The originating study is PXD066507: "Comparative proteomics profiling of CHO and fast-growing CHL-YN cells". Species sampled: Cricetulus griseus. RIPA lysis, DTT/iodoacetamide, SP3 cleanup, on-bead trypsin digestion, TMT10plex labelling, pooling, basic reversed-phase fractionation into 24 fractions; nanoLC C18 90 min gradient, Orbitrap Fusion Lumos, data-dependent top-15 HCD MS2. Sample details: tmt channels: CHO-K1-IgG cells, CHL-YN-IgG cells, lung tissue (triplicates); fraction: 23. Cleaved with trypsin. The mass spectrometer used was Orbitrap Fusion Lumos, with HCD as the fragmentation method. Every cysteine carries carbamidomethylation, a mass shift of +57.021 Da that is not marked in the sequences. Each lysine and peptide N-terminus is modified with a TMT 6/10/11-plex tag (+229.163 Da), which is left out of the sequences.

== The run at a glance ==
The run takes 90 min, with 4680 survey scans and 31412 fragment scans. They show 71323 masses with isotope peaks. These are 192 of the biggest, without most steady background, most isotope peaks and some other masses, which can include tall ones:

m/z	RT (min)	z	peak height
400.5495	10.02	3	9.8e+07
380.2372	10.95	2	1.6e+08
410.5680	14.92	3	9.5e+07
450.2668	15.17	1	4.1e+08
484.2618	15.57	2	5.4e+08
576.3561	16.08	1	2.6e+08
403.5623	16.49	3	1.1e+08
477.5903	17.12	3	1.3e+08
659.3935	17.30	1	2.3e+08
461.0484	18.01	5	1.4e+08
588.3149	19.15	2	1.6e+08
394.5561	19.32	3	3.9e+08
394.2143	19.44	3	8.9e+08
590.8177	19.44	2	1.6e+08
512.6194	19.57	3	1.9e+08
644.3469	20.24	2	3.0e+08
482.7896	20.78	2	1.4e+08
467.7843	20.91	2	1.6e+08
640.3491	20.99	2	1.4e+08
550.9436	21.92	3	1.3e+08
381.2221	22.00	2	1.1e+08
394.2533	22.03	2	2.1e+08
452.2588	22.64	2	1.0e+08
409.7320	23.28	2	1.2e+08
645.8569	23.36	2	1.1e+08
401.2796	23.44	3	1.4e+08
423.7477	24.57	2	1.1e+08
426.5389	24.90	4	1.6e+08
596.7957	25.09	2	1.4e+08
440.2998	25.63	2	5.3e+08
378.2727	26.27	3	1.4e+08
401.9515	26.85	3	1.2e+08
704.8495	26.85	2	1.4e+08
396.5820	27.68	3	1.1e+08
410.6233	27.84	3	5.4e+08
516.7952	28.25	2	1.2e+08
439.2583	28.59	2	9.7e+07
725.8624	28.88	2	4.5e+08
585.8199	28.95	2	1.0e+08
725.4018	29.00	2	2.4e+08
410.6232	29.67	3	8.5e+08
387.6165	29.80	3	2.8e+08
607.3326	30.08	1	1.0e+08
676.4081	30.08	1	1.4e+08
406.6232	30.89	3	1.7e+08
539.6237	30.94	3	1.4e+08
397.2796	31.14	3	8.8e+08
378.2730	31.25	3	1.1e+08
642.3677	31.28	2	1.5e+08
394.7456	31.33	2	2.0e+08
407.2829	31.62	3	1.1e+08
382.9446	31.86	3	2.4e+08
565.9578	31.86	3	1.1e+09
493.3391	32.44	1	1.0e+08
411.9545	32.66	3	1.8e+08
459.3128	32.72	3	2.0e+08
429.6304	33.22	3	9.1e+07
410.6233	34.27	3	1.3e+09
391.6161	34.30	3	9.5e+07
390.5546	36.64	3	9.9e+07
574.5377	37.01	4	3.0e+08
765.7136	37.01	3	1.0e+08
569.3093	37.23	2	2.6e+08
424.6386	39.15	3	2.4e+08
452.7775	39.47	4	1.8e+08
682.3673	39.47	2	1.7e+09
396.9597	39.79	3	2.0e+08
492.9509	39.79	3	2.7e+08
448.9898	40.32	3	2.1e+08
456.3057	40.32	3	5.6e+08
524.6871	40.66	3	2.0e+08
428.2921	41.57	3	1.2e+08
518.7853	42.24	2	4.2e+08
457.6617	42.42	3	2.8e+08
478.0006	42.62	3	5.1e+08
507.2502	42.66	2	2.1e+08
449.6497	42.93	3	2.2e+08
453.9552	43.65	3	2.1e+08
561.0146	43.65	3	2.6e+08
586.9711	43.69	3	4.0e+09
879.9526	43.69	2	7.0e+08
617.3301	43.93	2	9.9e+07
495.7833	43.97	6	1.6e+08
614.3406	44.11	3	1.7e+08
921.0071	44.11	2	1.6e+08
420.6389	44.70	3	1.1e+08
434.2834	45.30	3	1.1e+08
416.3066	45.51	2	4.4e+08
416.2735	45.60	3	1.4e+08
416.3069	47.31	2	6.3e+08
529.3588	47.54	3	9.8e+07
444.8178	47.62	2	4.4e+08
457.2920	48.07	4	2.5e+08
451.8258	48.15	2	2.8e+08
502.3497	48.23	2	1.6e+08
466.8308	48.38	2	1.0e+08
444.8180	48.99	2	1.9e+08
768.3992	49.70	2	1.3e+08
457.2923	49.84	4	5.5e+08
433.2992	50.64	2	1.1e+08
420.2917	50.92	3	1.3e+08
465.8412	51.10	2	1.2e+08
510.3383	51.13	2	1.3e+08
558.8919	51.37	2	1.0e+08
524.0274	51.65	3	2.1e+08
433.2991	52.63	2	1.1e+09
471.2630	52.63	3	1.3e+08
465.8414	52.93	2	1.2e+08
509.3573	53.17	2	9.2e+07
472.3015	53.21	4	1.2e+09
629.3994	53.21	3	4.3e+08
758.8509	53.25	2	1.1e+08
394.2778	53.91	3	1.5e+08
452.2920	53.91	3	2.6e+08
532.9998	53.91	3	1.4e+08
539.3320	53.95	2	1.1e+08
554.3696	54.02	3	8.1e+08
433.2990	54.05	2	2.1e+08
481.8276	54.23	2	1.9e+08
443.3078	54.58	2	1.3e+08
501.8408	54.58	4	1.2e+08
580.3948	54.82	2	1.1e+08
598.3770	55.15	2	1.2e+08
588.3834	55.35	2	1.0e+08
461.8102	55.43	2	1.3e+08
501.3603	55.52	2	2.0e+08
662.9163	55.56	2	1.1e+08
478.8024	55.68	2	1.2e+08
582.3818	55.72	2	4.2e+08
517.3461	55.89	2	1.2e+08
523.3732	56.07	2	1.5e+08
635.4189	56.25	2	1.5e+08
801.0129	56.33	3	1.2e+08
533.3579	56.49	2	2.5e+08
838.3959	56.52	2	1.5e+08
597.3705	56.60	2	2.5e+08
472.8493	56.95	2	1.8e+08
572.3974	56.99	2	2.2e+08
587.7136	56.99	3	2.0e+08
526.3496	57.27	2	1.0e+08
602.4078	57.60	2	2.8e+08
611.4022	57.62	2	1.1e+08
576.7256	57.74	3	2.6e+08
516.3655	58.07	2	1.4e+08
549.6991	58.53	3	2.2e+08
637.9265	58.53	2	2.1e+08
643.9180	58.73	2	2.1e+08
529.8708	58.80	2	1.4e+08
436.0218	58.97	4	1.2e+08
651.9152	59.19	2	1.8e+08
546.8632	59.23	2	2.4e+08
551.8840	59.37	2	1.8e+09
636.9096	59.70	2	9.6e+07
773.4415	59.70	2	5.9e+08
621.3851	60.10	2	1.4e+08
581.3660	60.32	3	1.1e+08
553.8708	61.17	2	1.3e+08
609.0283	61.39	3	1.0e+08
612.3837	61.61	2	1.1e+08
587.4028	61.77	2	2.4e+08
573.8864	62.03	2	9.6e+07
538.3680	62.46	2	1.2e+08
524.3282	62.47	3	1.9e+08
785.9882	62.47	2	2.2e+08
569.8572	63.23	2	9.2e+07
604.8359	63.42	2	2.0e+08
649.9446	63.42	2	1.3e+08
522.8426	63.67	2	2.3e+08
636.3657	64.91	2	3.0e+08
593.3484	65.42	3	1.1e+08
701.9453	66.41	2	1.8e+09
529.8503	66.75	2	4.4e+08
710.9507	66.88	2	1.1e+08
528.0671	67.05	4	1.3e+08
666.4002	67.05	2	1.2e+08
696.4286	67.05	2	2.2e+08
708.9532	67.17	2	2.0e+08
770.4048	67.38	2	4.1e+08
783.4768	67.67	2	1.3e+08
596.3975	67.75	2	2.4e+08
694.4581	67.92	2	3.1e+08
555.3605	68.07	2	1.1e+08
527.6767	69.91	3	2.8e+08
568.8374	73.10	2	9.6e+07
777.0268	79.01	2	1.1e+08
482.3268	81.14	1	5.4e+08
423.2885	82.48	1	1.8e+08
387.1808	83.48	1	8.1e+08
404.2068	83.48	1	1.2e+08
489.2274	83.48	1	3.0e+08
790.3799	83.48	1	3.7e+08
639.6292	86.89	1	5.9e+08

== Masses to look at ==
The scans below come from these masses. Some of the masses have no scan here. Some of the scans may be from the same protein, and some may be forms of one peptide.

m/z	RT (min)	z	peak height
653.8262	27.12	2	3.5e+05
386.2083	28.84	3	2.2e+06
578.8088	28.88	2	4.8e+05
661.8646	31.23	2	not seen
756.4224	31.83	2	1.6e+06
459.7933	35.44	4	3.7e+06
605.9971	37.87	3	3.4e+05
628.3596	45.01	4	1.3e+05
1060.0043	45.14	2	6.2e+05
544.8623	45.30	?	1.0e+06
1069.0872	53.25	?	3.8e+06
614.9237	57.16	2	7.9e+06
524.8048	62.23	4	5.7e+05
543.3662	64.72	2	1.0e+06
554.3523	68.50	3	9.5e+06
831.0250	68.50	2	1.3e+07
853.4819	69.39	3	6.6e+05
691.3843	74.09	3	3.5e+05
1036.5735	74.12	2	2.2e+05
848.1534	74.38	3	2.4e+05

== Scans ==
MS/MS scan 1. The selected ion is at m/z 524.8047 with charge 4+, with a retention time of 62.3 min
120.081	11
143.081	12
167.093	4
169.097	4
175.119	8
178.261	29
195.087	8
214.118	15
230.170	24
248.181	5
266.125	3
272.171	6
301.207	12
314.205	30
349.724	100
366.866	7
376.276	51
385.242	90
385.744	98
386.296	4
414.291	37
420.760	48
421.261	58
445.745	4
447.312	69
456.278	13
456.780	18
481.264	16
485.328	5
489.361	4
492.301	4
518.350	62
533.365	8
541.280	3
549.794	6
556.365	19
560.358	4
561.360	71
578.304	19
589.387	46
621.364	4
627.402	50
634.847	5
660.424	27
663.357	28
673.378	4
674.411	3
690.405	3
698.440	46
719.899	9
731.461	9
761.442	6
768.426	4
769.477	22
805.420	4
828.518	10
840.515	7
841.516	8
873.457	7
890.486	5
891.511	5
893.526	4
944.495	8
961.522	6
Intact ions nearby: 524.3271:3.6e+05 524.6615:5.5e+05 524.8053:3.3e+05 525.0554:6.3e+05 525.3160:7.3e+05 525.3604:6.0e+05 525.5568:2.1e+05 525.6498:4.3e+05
Shortlist:
* ALFPLGLGHAAEYVRPR (99%)
Fragment matches: 120.08: imm(F), 175.12: y1, 230.17: whole tag, 266.13: int GHA, 272.17: y2, 301.21: b1, 366.87: y9+++, 386.30: a2, 414.29: b2, 445.75: y7++, 481.26: y8++, 533.37: a3, 541.28: y9-NH3++, 549.79: y9++, 561.36: b3, 578.30: y10++, 634.85: y11++, 663.36: y12++, 673.38: y5-NH3, 690.41: y5, 719.90: y13++, 768.43: y14++, 828.52: b6, 873.46: y7-NH3, 890.49: y7, 944.50: y8-NH3, 961.52: y8
Looks chimeric with: AAIAAAAAAAAAAK (3+), giving 376.28: y1, 447.31: y2, 485.33: b3, 518.35: y3, 556.37: b4, 589.39: y4, 627.40: b5, 660.42: y5, 698.44: b6, 731.46: y6, 769.48: b7, 840.52: b8

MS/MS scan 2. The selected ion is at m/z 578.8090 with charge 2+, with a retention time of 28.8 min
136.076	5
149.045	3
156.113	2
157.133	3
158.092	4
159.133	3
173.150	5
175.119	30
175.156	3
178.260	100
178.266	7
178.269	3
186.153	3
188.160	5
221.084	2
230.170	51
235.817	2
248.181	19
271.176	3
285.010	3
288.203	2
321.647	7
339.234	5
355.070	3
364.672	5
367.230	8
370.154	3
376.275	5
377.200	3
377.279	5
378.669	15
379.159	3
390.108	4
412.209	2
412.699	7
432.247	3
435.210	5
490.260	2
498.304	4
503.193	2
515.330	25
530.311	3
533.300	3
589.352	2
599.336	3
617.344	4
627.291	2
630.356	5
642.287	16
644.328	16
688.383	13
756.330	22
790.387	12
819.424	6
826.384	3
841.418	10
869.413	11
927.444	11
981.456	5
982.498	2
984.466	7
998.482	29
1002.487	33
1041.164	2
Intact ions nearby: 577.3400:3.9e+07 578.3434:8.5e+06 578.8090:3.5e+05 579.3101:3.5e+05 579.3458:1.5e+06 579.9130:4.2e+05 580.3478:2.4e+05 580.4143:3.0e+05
Shortlist:
* HCDNLLR (99%)
Fragment matches: 158.09: y1-NH3, 175.12: y1, 230.17: whole tag, 271.18: y2-NH3, 288.20: y2, 339.23: a1, 367.23: b1, 370.15: b4-NH3++, 378.67: b4++, 390.11: int CDN, 435.21: b5++, 498.30: y4-NH3, 503.19: int CDNL, 515.33: y4, 630.36: y5, 642.29: b3, 756.33: b4, 790.39: y6, 841.42: a5, 869.41: b5, 982.50: b6

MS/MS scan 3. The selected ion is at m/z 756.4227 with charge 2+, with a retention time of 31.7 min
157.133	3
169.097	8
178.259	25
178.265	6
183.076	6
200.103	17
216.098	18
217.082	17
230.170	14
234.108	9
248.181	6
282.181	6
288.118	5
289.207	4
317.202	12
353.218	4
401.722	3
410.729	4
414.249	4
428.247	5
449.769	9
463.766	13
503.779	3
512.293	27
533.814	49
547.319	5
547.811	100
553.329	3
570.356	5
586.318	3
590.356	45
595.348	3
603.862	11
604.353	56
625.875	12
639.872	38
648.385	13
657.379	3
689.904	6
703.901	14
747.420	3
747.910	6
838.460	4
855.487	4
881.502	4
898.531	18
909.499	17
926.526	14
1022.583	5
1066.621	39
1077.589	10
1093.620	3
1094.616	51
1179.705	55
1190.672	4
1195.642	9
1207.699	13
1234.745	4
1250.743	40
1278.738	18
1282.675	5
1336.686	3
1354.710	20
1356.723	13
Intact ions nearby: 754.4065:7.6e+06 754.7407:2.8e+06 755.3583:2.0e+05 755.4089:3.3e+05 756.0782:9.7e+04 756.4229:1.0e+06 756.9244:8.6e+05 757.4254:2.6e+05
Shortlist:
* SPRPTSAPAIAQS (99%)
Fragment matches: 169.10: int AP, 200.10: int AQ, 216.10: y2-H2O, 217.08: y2-NH3, 230.17: whole tag, 234.11: y2, 282.18: int PAI, 288.12: y3-NH3, 289.21: a1, 317.20: b1, 353.22: int APAI, 428.25: b6++, 463.77: b7++, 503.78: b8-NH3++, 512.29: b8++, 547.81: b9++, 553.33: b3-NH3, 570.36: b3, 586.32: y6, 595.35: b10-H2O++, 604.35: b10++, 639.87: b11++, 703.90: b12++, 747.42: prec-H2O++, 747.91: prec-NH3++, 838.46: b6-NH3, 855.49: b6, 898.53: a7, 909.50: b7-NH3, 926.53: b7, 1066.62: a9, 1077.59: b9-NH3, 1094.62: b9, 1179.71: a10, 1190.67: b10-NH3, 1195.64: y12, 1207.70: b10, 1250.74: a11, 1278.74: b11

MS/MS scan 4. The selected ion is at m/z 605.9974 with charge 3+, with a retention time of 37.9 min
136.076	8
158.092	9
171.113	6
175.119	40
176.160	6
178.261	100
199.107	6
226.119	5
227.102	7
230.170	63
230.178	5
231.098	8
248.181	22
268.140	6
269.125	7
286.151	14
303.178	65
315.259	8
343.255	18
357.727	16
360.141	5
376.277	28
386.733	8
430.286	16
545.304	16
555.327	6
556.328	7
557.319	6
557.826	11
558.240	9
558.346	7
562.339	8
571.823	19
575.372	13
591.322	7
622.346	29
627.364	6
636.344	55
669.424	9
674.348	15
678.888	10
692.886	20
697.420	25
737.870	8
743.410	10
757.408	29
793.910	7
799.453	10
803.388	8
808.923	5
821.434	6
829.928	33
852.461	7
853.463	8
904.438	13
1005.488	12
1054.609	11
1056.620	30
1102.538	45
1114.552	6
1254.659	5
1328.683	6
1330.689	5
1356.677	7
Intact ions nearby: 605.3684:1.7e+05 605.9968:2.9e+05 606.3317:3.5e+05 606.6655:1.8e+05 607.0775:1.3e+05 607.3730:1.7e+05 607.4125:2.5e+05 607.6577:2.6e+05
Shortlist:
* LSQRPTTEELEQR (99%)
Fragment matches: 158.09: y1-NH3, 171.11: int PT-CO, 175.12: y1, 199.11: int PT, 230.17: whole tag, 231.10: int TE, 286.15: y2-NH3, 303.18: y2, 315.26: a1, 343.26: b1, 357.73: b4++, 360.14: int TEE, 430.29: b2, 545.30: y4, 558.24: int PTTEE, 558.35: b3, 571.82: b8++, 636.34: b9++, 674.35: y5, 692.89: b10++, 697.42: b4-NH3, 757.41: b11++, 803.39: y6, 821.43: b12++, 904.44: y7, 1005.49: y8, 1102.54: y9, 1254.66: b9-NH3

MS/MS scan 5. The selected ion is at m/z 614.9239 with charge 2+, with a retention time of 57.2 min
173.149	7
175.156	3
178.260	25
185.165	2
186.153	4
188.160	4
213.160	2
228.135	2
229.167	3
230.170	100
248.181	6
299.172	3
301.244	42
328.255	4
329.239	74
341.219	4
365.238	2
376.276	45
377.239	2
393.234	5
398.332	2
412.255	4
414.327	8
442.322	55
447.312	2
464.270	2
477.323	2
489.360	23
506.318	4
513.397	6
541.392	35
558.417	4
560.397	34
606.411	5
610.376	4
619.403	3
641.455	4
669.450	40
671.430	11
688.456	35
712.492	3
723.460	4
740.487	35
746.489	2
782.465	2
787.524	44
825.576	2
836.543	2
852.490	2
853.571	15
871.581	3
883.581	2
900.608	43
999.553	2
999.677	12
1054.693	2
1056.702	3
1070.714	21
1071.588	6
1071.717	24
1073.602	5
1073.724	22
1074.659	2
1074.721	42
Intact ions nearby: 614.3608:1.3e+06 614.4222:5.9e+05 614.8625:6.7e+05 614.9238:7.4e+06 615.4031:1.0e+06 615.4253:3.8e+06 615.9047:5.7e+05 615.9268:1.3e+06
Shortlist:
* VLVQAIK (65%)
* VIVQALK (30%)
I/L variants: identical fragment masses.
Fragment matches (top candidate): 185.17: int LV-CO, 213.16: int LV, 228.14: int VQ, 230.17: whole tag, 299.17: int VQA, 301.24: a1, 329.24: b1, 341.22: int LVQ, 376.28: y1, 412.26: int LVQA, 414.33: a2, 442.32: b2, 489.36: y2, 513.40: a3, 541.39: b3, 560.40: y3, 606.41: prec-NH3++, 641.46: a4, 669.45: b4, 671.43: y4-NH3, 688.46: y4, 712.49: a5, 723.46: b5-NH3, 740.49: b5, 787.52: y5, 825.58: a6, 836.54: b6-NH3, 853.57: b6, 883.58: y6-NH3, 900.61: y6

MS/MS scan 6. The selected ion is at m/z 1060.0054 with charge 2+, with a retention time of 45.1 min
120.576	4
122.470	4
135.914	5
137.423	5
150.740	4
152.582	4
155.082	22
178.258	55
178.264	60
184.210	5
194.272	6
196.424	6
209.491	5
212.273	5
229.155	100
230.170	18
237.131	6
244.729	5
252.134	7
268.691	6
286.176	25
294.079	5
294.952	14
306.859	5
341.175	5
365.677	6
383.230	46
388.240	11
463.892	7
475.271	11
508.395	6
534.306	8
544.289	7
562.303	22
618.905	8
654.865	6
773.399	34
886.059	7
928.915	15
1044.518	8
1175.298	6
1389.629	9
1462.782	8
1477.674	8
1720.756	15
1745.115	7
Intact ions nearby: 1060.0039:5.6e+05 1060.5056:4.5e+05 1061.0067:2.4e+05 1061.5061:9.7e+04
Shortlist: no confident match

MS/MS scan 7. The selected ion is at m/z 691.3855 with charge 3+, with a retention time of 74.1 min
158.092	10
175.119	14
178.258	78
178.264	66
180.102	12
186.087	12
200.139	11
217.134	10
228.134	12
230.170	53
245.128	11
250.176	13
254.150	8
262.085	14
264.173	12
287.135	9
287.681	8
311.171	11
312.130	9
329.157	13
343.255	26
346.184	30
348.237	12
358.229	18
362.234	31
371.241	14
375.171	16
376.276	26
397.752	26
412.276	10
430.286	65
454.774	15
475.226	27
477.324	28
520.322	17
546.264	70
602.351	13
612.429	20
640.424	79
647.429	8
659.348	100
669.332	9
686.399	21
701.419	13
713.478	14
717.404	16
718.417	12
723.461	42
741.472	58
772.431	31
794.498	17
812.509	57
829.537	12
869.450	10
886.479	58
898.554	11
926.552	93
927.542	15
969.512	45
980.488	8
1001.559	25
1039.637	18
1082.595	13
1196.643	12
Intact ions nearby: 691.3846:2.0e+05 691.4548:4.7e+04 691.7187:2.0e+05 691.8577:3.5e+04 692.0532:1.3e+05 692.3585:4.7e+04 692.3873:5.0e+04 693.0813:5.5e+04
Shortlist:
* LSPLTANLM(+15.99)NLLAENGR (99%)
Fragment matches: 158.09: y1-NH3, 175.12: y1, 186.09: int AN, 200.14: int NL-CO, 228.13: int NL, 230.17: whole tag, 262.09: int M(+15.99)N, 287.14: int TAN, 329.16: y3-NH3, 343.26: b1, 346.18: y3, 375.17: int NLM(+15.99), 412.28: b2-H2O, 430.29: b2, 475.23: y4, 546.26: y5, 612.43: a4, 640.42: b4, 659.35: y6, 713.48: a5, 723.46: b5-H2O, 741.47: b5, 772.43: y7, 794.50: b6-H2O, 812.51: b6, 869.45: y8-NH3, 886.48: y8, 898.55: a7, 926.55: b7, 969.51: y9-CH4SO, 1039.64: b8, 1082.60: y10-CH4SO, 1196.64: y11-CH4SO

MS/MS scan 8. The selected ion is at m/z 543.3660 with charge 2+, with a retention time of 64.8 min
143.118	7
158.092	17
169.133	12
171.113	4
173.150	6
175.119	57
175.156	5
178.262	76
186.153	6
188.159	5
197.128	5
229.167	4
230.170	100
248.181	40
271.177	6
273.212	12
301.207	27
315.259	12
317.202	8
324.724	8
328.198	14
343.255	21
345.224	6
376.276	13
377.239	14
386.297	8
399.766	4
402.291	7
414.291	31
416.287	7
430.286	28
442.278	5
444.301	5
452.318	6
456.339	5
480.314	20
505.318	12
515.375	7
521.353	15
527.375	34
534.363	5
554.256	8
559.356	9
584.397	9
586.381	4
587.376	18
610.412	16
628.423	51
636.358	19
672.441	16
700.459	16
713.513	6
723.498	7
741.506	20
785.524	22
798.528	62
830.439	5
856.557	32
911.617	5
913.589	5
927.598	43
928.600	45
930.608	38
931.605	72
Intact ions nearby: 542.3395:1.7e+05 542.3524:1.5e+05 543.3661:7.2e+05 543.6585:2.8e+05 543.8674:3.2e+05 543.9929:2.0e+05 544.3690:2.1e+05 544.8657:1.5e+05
Shortlist:
* ALLTLGIR (99%)
Fragment matches: 158.09: y1-NH3, 175.12: y1, 230.17: whole tag, 271.18: y2-NH3, 273.21: a1, 301.21: b1, 328.20: y3-NH3, 345.22: y3, 386.30: a2, 414.29: b2, 527.38: b3, 534.36: prec-H2O++, 559.36: y5, 610.41: b4-H2O, 628.42: b4, 672.44: y6, 713.51: a5, 723.50: b5-H2O, 741.51: b5, 785.52: y7, 798.53: b6, 911.62: b7

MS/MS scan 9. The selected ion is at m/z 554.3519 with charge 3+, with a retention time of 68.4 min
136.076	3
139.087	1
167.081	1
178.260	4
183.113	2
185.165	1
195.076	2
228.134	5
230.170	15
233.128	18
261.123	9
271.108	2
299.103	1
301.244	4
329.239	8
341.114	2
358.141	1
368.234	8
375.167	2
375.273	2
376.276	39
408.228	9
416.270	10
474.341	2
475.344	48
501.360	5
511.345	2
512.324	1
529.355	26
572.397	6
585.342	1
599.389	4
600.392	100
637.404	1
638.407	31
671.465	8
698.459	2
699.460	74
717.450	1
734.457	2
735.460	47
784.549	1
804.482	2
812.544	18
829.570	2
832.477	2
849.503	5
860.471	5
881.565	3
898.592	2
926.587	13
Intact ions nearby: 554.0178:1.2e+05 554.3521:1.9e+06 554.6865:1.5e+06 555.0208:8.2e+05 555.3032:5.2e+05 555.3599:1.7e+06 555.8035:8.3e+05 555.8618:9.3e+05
Shortlist:
* VSLAVLNPYVK (99%)
Fragment matches: 136.08: imm(Y), 228.13: int LN, 230.17: whole tag, 233.13: int PY-CO, 261.12: int PY, 301.24: a1, 329.24: b1, 368.23: y4++, 375.17: int NPY, 376.28: y1, 416.27: b2, 475.34: y2, 501.36: a3, 511.35: b3-H2O, 529.36: b3, 572.40: a4, 600.39: b4, 638.41: y3, 671.47: a5, 699.46: b5, 717.45: y4-H2O, 735.46: y4, 784.55: a6, 812.54: b6, 832.48: y5-NH3, 849.50: y5, 898.59: a7, 926.59: b7

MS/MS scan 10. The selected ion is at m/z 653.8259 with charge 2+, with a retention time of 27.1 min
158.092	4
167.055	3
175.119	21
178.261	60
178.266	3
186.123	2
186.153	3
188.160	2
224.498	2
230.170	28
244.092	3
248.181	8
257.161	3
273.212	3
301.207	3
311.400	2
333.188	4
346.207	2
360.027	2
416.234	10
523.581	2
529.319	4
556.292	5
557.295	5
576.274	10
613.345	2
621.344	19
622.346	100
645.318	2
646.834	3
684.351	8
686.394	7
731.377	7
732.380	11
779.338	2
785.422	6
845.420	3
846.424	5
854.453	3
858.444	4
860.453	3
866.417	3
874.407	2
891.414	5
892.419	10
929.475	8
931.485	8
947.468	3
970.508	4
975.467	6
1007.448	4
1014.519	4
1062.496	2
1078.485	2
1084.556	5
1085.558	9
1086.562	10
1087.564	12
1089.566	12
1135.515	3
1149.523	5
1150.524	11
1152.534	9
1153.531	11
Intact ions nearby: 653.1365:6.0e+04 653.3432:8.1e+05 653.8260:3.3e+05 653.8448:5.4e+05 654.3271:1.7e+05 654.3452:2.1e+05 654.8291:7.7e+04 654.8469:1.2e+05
Shortlist:
* ADLSDNESAR (90%)
Fragment matches: 158.09: y1-NH3, 175.12: y1, 230.17: whole tag, 273.21: a1, 301.21: b1, 333.19: y3, 416.23: b2, 529.32: b3, 576.27: y5, 645.32: prec-NH3++, 731.38: b5, 845.42: b6, 891.41: y8

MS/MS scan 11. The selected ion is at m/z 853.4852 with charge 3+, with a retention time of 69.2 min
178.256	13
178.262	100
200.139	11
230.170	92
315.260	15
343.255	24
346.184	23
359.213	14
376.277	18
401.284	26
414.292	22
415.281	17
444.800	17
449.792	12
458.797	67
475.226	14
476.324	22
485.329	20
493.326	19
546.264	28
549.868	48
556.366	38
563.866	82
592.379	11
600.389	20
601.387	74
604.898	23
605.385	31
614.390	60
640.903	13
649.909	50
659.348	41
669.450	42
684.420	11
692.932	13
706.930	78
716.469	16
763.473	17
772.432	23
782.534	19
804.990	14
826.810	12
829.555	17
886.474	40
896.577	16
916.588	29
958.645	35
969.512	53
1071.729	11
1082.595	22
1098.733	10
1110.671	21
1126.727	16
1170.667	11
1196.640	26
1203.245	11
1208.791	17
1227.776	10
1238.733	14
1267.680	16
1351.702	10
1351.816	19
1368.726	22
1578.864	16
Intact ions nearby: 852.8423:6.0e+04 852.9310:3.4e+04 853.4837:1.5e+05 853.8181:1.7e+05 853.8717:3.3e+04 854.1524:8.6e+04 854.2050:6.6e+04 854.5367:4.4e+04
Relative to scan 7, this peptide measures about 486.30 Da heavier. Recurring here: scan 7's y3, y4, y5, y6, y7 and y8. Moved by the same mass: scan 7's b1 to 829.56 (b3 here), b2 to 916.59 (b4 here), b4 to 1126.73 (b6 here), b5 to 1227.78 (b7 here).
Shortlist:
* EKLSPLTANLM(+15.99)NLLAENGR (99%)
Fragment matches: 230.17: whole tag, 346.18: y3, 359.21: b1, 415.28: b3++, 449.79: b4-H2O++, 458.80: b4++, 475.23: y4, 546.26: y5, 563.87: b6++, 605.39: b7-H2O++, 614.39: b7++, 640.90: b8-H2O++, 649.91: b8++, 659.35: y6, 706.93: b9++, 716.47: b2, 763.47: b10++, 772.43: y7, 829.56: b3, 886.47: y8, 916.59: b4, 969.51: y9-CH4SO, 1082.60: y10-CH4SO, 1098.73: a6, 1126.73: b6, 1196.64: y11-CH4SO, 1227.78: b7, 1267.68: y12-CH4SO, 1368.73: y13-CH4SO, 1578.86: y15-CH4SO
Looks chimeric with: LAAAILGGVDQIHIKPGAK (3+), giving 376.28: y1, 414.29: b2, 485.33: b3, 556.37: b4, 601.39: y4, 669.45: b5, 782.53: b6, 896.58: b8, 958.65: y5, 1071.73: y6, 1110.67: b10, 1208.79: y7, 1238.73: b11, 1351.82: b12

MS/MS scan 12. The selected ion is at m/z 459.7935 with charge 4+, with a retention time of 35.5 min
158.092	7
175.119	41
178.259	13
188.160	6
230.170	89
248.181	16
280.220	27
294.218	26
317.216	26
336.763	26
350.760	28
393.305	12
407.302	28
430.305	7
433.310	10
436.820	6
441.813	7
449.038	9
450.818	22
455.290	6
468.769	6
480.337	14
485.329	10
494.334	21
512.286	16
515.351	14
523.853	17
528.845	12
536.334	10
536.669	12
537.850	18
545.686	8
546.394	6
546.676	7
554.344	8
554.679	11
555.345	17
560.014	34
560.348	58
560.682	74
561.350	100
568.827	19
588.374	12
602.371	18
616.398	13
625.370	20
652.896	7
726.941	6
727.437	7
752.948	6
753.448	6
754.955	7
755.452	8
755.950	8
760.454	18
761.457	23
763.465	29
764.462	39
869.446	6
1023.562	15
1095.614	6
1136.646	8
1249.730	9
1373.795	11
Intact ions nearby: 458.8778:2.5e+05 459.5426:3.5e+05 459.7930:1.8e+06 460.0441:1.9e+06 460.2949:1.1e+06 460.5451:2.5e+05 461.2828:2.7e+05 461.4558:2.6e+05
Shortlist:
* KLLSSSETKR (99%)
Fragment matches: 158.09: y1-NH3, 175.12: y1, 230.17: whole tag, 294.22: b1++, 317.22: y3++, 350.76: b2++, 407.30: b3++, 441.81: b4-H2O++, 450.82: b4++, 455.29: prec-H2O++++, 468.77: y6++, 485.33: b5-H2O++, 494.33: b5++, 512.29: y7++, 515.35: y2-NH3, 528.85: b6-H2O++, 537.85: b6++, 568.83: y8++, 602.37: b7++, 616.40: y3-NH3, 625.37: y9++, 652.90: b8++, 1023.56: y7, 1136.65: y8, 1249.73: y9

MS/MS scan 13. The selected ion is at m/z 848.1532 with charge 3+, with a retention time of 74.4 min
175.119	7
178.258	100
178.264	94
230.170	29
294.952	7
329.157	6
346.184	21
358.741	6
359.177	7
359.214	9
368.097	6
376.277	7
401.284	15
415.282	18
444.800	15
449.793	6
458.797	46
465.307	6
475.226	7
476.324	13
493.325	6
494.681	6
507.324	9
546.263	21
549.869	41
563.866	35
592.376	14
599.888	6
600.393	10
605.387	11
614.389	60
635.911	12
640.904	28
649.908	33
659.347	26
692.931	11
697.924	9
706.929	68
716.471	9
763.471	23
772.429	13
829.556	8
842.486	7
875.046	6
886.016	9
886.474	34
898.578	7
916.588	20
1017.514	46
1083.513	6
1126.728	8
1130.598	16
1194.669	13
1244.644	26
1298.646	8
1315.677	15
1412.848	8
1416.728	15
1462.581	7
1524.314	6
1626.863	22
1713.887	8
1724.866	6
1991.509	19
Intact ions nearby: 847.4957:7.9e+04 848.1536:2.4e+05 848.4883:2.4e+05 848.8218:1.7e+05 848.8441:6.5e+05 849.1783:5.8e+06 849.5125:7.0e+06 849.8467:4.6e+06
Compared with scan 11, the neutral mass is about 16.00 Da lighter. The peaks in common include that scan's b9++, b10++, y3, y4, y5, y6, y7 and y8.
Shortlist:
* EKLSPLTANLMNLLAENGR (99%)
Fragment matches: 175.12: y1, 230.17: whole tag, 329.16: y3-NH3, 346.18: y3, 358.74: b2++, 359.18: int NLM, 359.21: b1, 415.28: b3++, 449.79: b4-H2O++, 458.80: b4++, 475.23: y4, 507.32: b5++, 546.26: y5, 563.87: b6++, 605.39: b7-H2O++, 614.39: b7++, 640.90: b8-H2O++, 649.91: b8++, 659.35: y6, 697.92: b9-H2O++, 706.93: b9++, 716.47: b2, 763.47: b10++, 772.43: y7, 829.56: b3, 886.02: b12++, 886.47: y8, 898.58: b4-H2O, 916.59: b4, 1017.51: y9, 1126.73: b6, 1130.60: y10, 1244.64: y11, 1298.65: y12-NH3, 1315.68: y12, 1412.85: b9, 1416.73: y13, 1626.86: y15, 1713.89: y16

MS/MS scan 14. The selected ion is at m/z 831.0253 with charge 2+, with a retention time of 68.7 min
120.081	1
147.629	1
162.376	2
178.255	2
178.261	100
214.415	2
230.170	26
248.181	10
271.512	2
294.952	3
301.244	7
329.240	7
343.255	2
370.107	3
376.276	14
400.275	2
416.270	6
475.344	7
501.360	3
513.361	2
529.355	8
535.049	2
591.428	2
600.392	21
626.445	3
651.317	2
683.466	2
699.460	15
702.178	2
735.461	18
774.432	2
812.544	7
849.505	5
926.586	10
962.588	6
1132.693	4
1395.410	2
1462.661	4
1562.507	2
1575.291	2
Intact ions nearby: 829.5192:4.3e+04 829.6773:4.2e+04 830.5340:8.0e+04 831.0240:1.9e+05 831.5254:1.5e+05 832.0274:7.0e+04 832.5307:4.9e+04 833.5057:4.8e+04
Same neutral mass as scan 9, in a different charge state and at about the same time. Recurring here: that scan's b4, b5, b6, b7, y1, y2, y4 and y5.
Shortlist:
* VSLAVLNPYVK (99%)
Fragment matches: 230.17: whole tag, 301.24: a1, 329.24: b1, 376.28: y1, 416.27: b2, 475.34: y2, 501.36: a3, 529.36: b3, 600.39: b4, 699.46: b5, 735.46: y4, 812.54: b6, 849.51: y5, 926.59: b7, 962.59: y6, 1132.69: y8

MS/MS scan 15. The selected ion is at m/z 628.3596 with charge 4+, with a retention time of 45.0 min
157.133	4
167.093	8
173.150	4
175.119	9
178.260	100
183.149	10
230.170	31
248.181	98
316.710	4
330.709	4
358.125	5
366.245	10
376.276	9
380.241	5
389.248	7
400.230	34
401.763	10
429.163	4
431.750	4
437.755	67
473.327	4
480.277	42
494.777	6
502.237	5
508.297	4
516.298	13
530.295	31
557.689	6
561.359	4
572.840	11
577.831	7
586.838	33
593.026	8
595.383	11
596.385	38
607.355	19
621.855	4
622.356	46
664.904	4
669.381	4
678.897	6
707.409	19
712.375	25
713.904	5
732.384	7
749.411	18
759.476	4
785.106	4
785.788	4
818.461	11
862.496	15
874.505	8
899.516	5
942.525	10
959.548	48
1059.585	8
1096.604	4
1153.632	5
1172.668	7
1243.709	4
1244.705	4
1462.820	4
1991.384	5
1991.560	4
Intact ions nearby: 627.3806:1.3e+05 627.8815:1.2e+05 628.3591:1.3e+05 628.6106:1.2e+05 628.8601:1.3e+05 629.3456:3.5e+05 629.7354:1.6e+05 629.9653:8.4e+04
Shortlist: none found

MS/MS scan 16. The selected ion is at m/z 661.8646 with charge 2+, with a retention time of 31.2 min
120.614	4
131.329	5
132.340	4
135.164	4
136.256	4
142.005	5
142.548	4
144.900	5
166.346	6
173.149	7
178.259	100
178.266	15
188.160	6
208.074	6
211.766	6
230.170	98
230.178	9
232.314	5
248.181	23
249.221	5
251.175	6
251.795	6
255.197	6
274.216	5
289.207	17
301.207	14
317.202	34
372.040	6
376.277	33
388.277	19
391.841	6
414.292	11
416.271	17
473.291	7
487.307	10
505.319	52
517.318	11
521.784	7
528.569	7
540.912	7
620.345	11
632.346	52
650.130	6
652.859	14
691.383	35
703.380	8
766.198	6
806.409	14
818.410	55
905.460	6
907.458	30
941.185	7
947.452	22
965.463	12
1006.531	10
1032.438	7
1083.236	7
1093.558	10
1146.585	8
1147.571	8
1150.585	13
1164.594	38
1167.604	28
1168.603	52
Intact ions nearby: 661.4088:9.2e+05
Shortlist:
* SVTDADEK (99%)
Fragment matches: 230.17: whole tag, 289.21: a1, 317.20: b1, 376.28: y1, 388.28: a2, 416.27: b2, 487.31: y2-H2O, 505.32: y2, 517.32: b3, 620.35: y3, 632.35: b4, 652.86: prec-H2O++, 691.38: y4, 703.38: b5, 806.41: y5, 818.41: b6, 907.46: y6, 947.45: b7, 1006.53: y7

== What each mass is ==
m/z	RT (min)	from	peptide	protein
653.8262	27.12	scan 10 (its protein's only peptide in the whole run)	ADLSDNESAR	Protein FAM83A isoform X2 (A0A9J7GJK6) (rests on one peptide)
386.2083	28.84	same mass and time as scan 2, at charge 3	HCDNLLR	Agk
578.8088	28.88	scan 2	HCDNLLR	Agk
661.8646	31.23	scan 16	SVTDADEK	Sppl2a
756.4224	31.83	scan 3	SPRPTSAPAIAQS	Epb41
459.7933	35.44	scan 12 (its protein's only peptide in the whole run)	KLLSSSETKR	Metastasis-associated protein MTA1 (A0A061I3P8) (rests on one peptide)
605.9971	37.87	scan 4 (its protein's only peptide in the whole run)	LSQRPTTEELEQR	Phactr2 (rests on one peptide)
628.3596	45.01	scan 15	no label	-
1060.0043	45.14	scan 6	no label	-
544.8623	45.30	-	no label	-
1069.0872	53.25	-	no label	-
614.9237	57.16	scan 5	VLVQAIK (I or L uncertain)	Epb41
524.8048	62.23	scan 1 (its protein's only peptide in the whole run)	ALFPLGLGHAAEYVRPR	Coq6 (rests on one peptide)
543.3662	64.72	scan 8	ALLTLGIR	Ccar2
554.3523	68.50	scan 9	VSLAVLNPYVK	Atp5po
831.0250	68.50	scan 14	VSLAVLNPYVK	Atp5po
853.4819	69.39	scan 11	EKLSPLTANLM(+15.99)NLLAENGR	Atp5po
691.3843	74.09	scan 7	LSPLTANLM(+15.99)NLLAENGR	Atp5po
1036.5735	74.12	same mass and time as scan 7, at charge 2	LSPLTANLM(+15.99)NLLAENGR	Atp5po
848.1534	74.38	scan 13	EKLSPLTANLMNLLAENGR	Atp5po

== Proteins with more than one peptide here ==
- Scans 3 and 5: 2 peptides of Protein 4.1 (Epb41, A0A9J7K2X7). These scans cover residues 555-567 and 940-946 of its 971 residues.
- Scans 7, 9, 11, 13 and 14: 3 peptides of ATP synthase peripheral stalk subunit OSCP, mitochondrial (Atp5po, A0A9J7FYF9). These scans cover residues 117-127 and 142-160 of its 256 residues.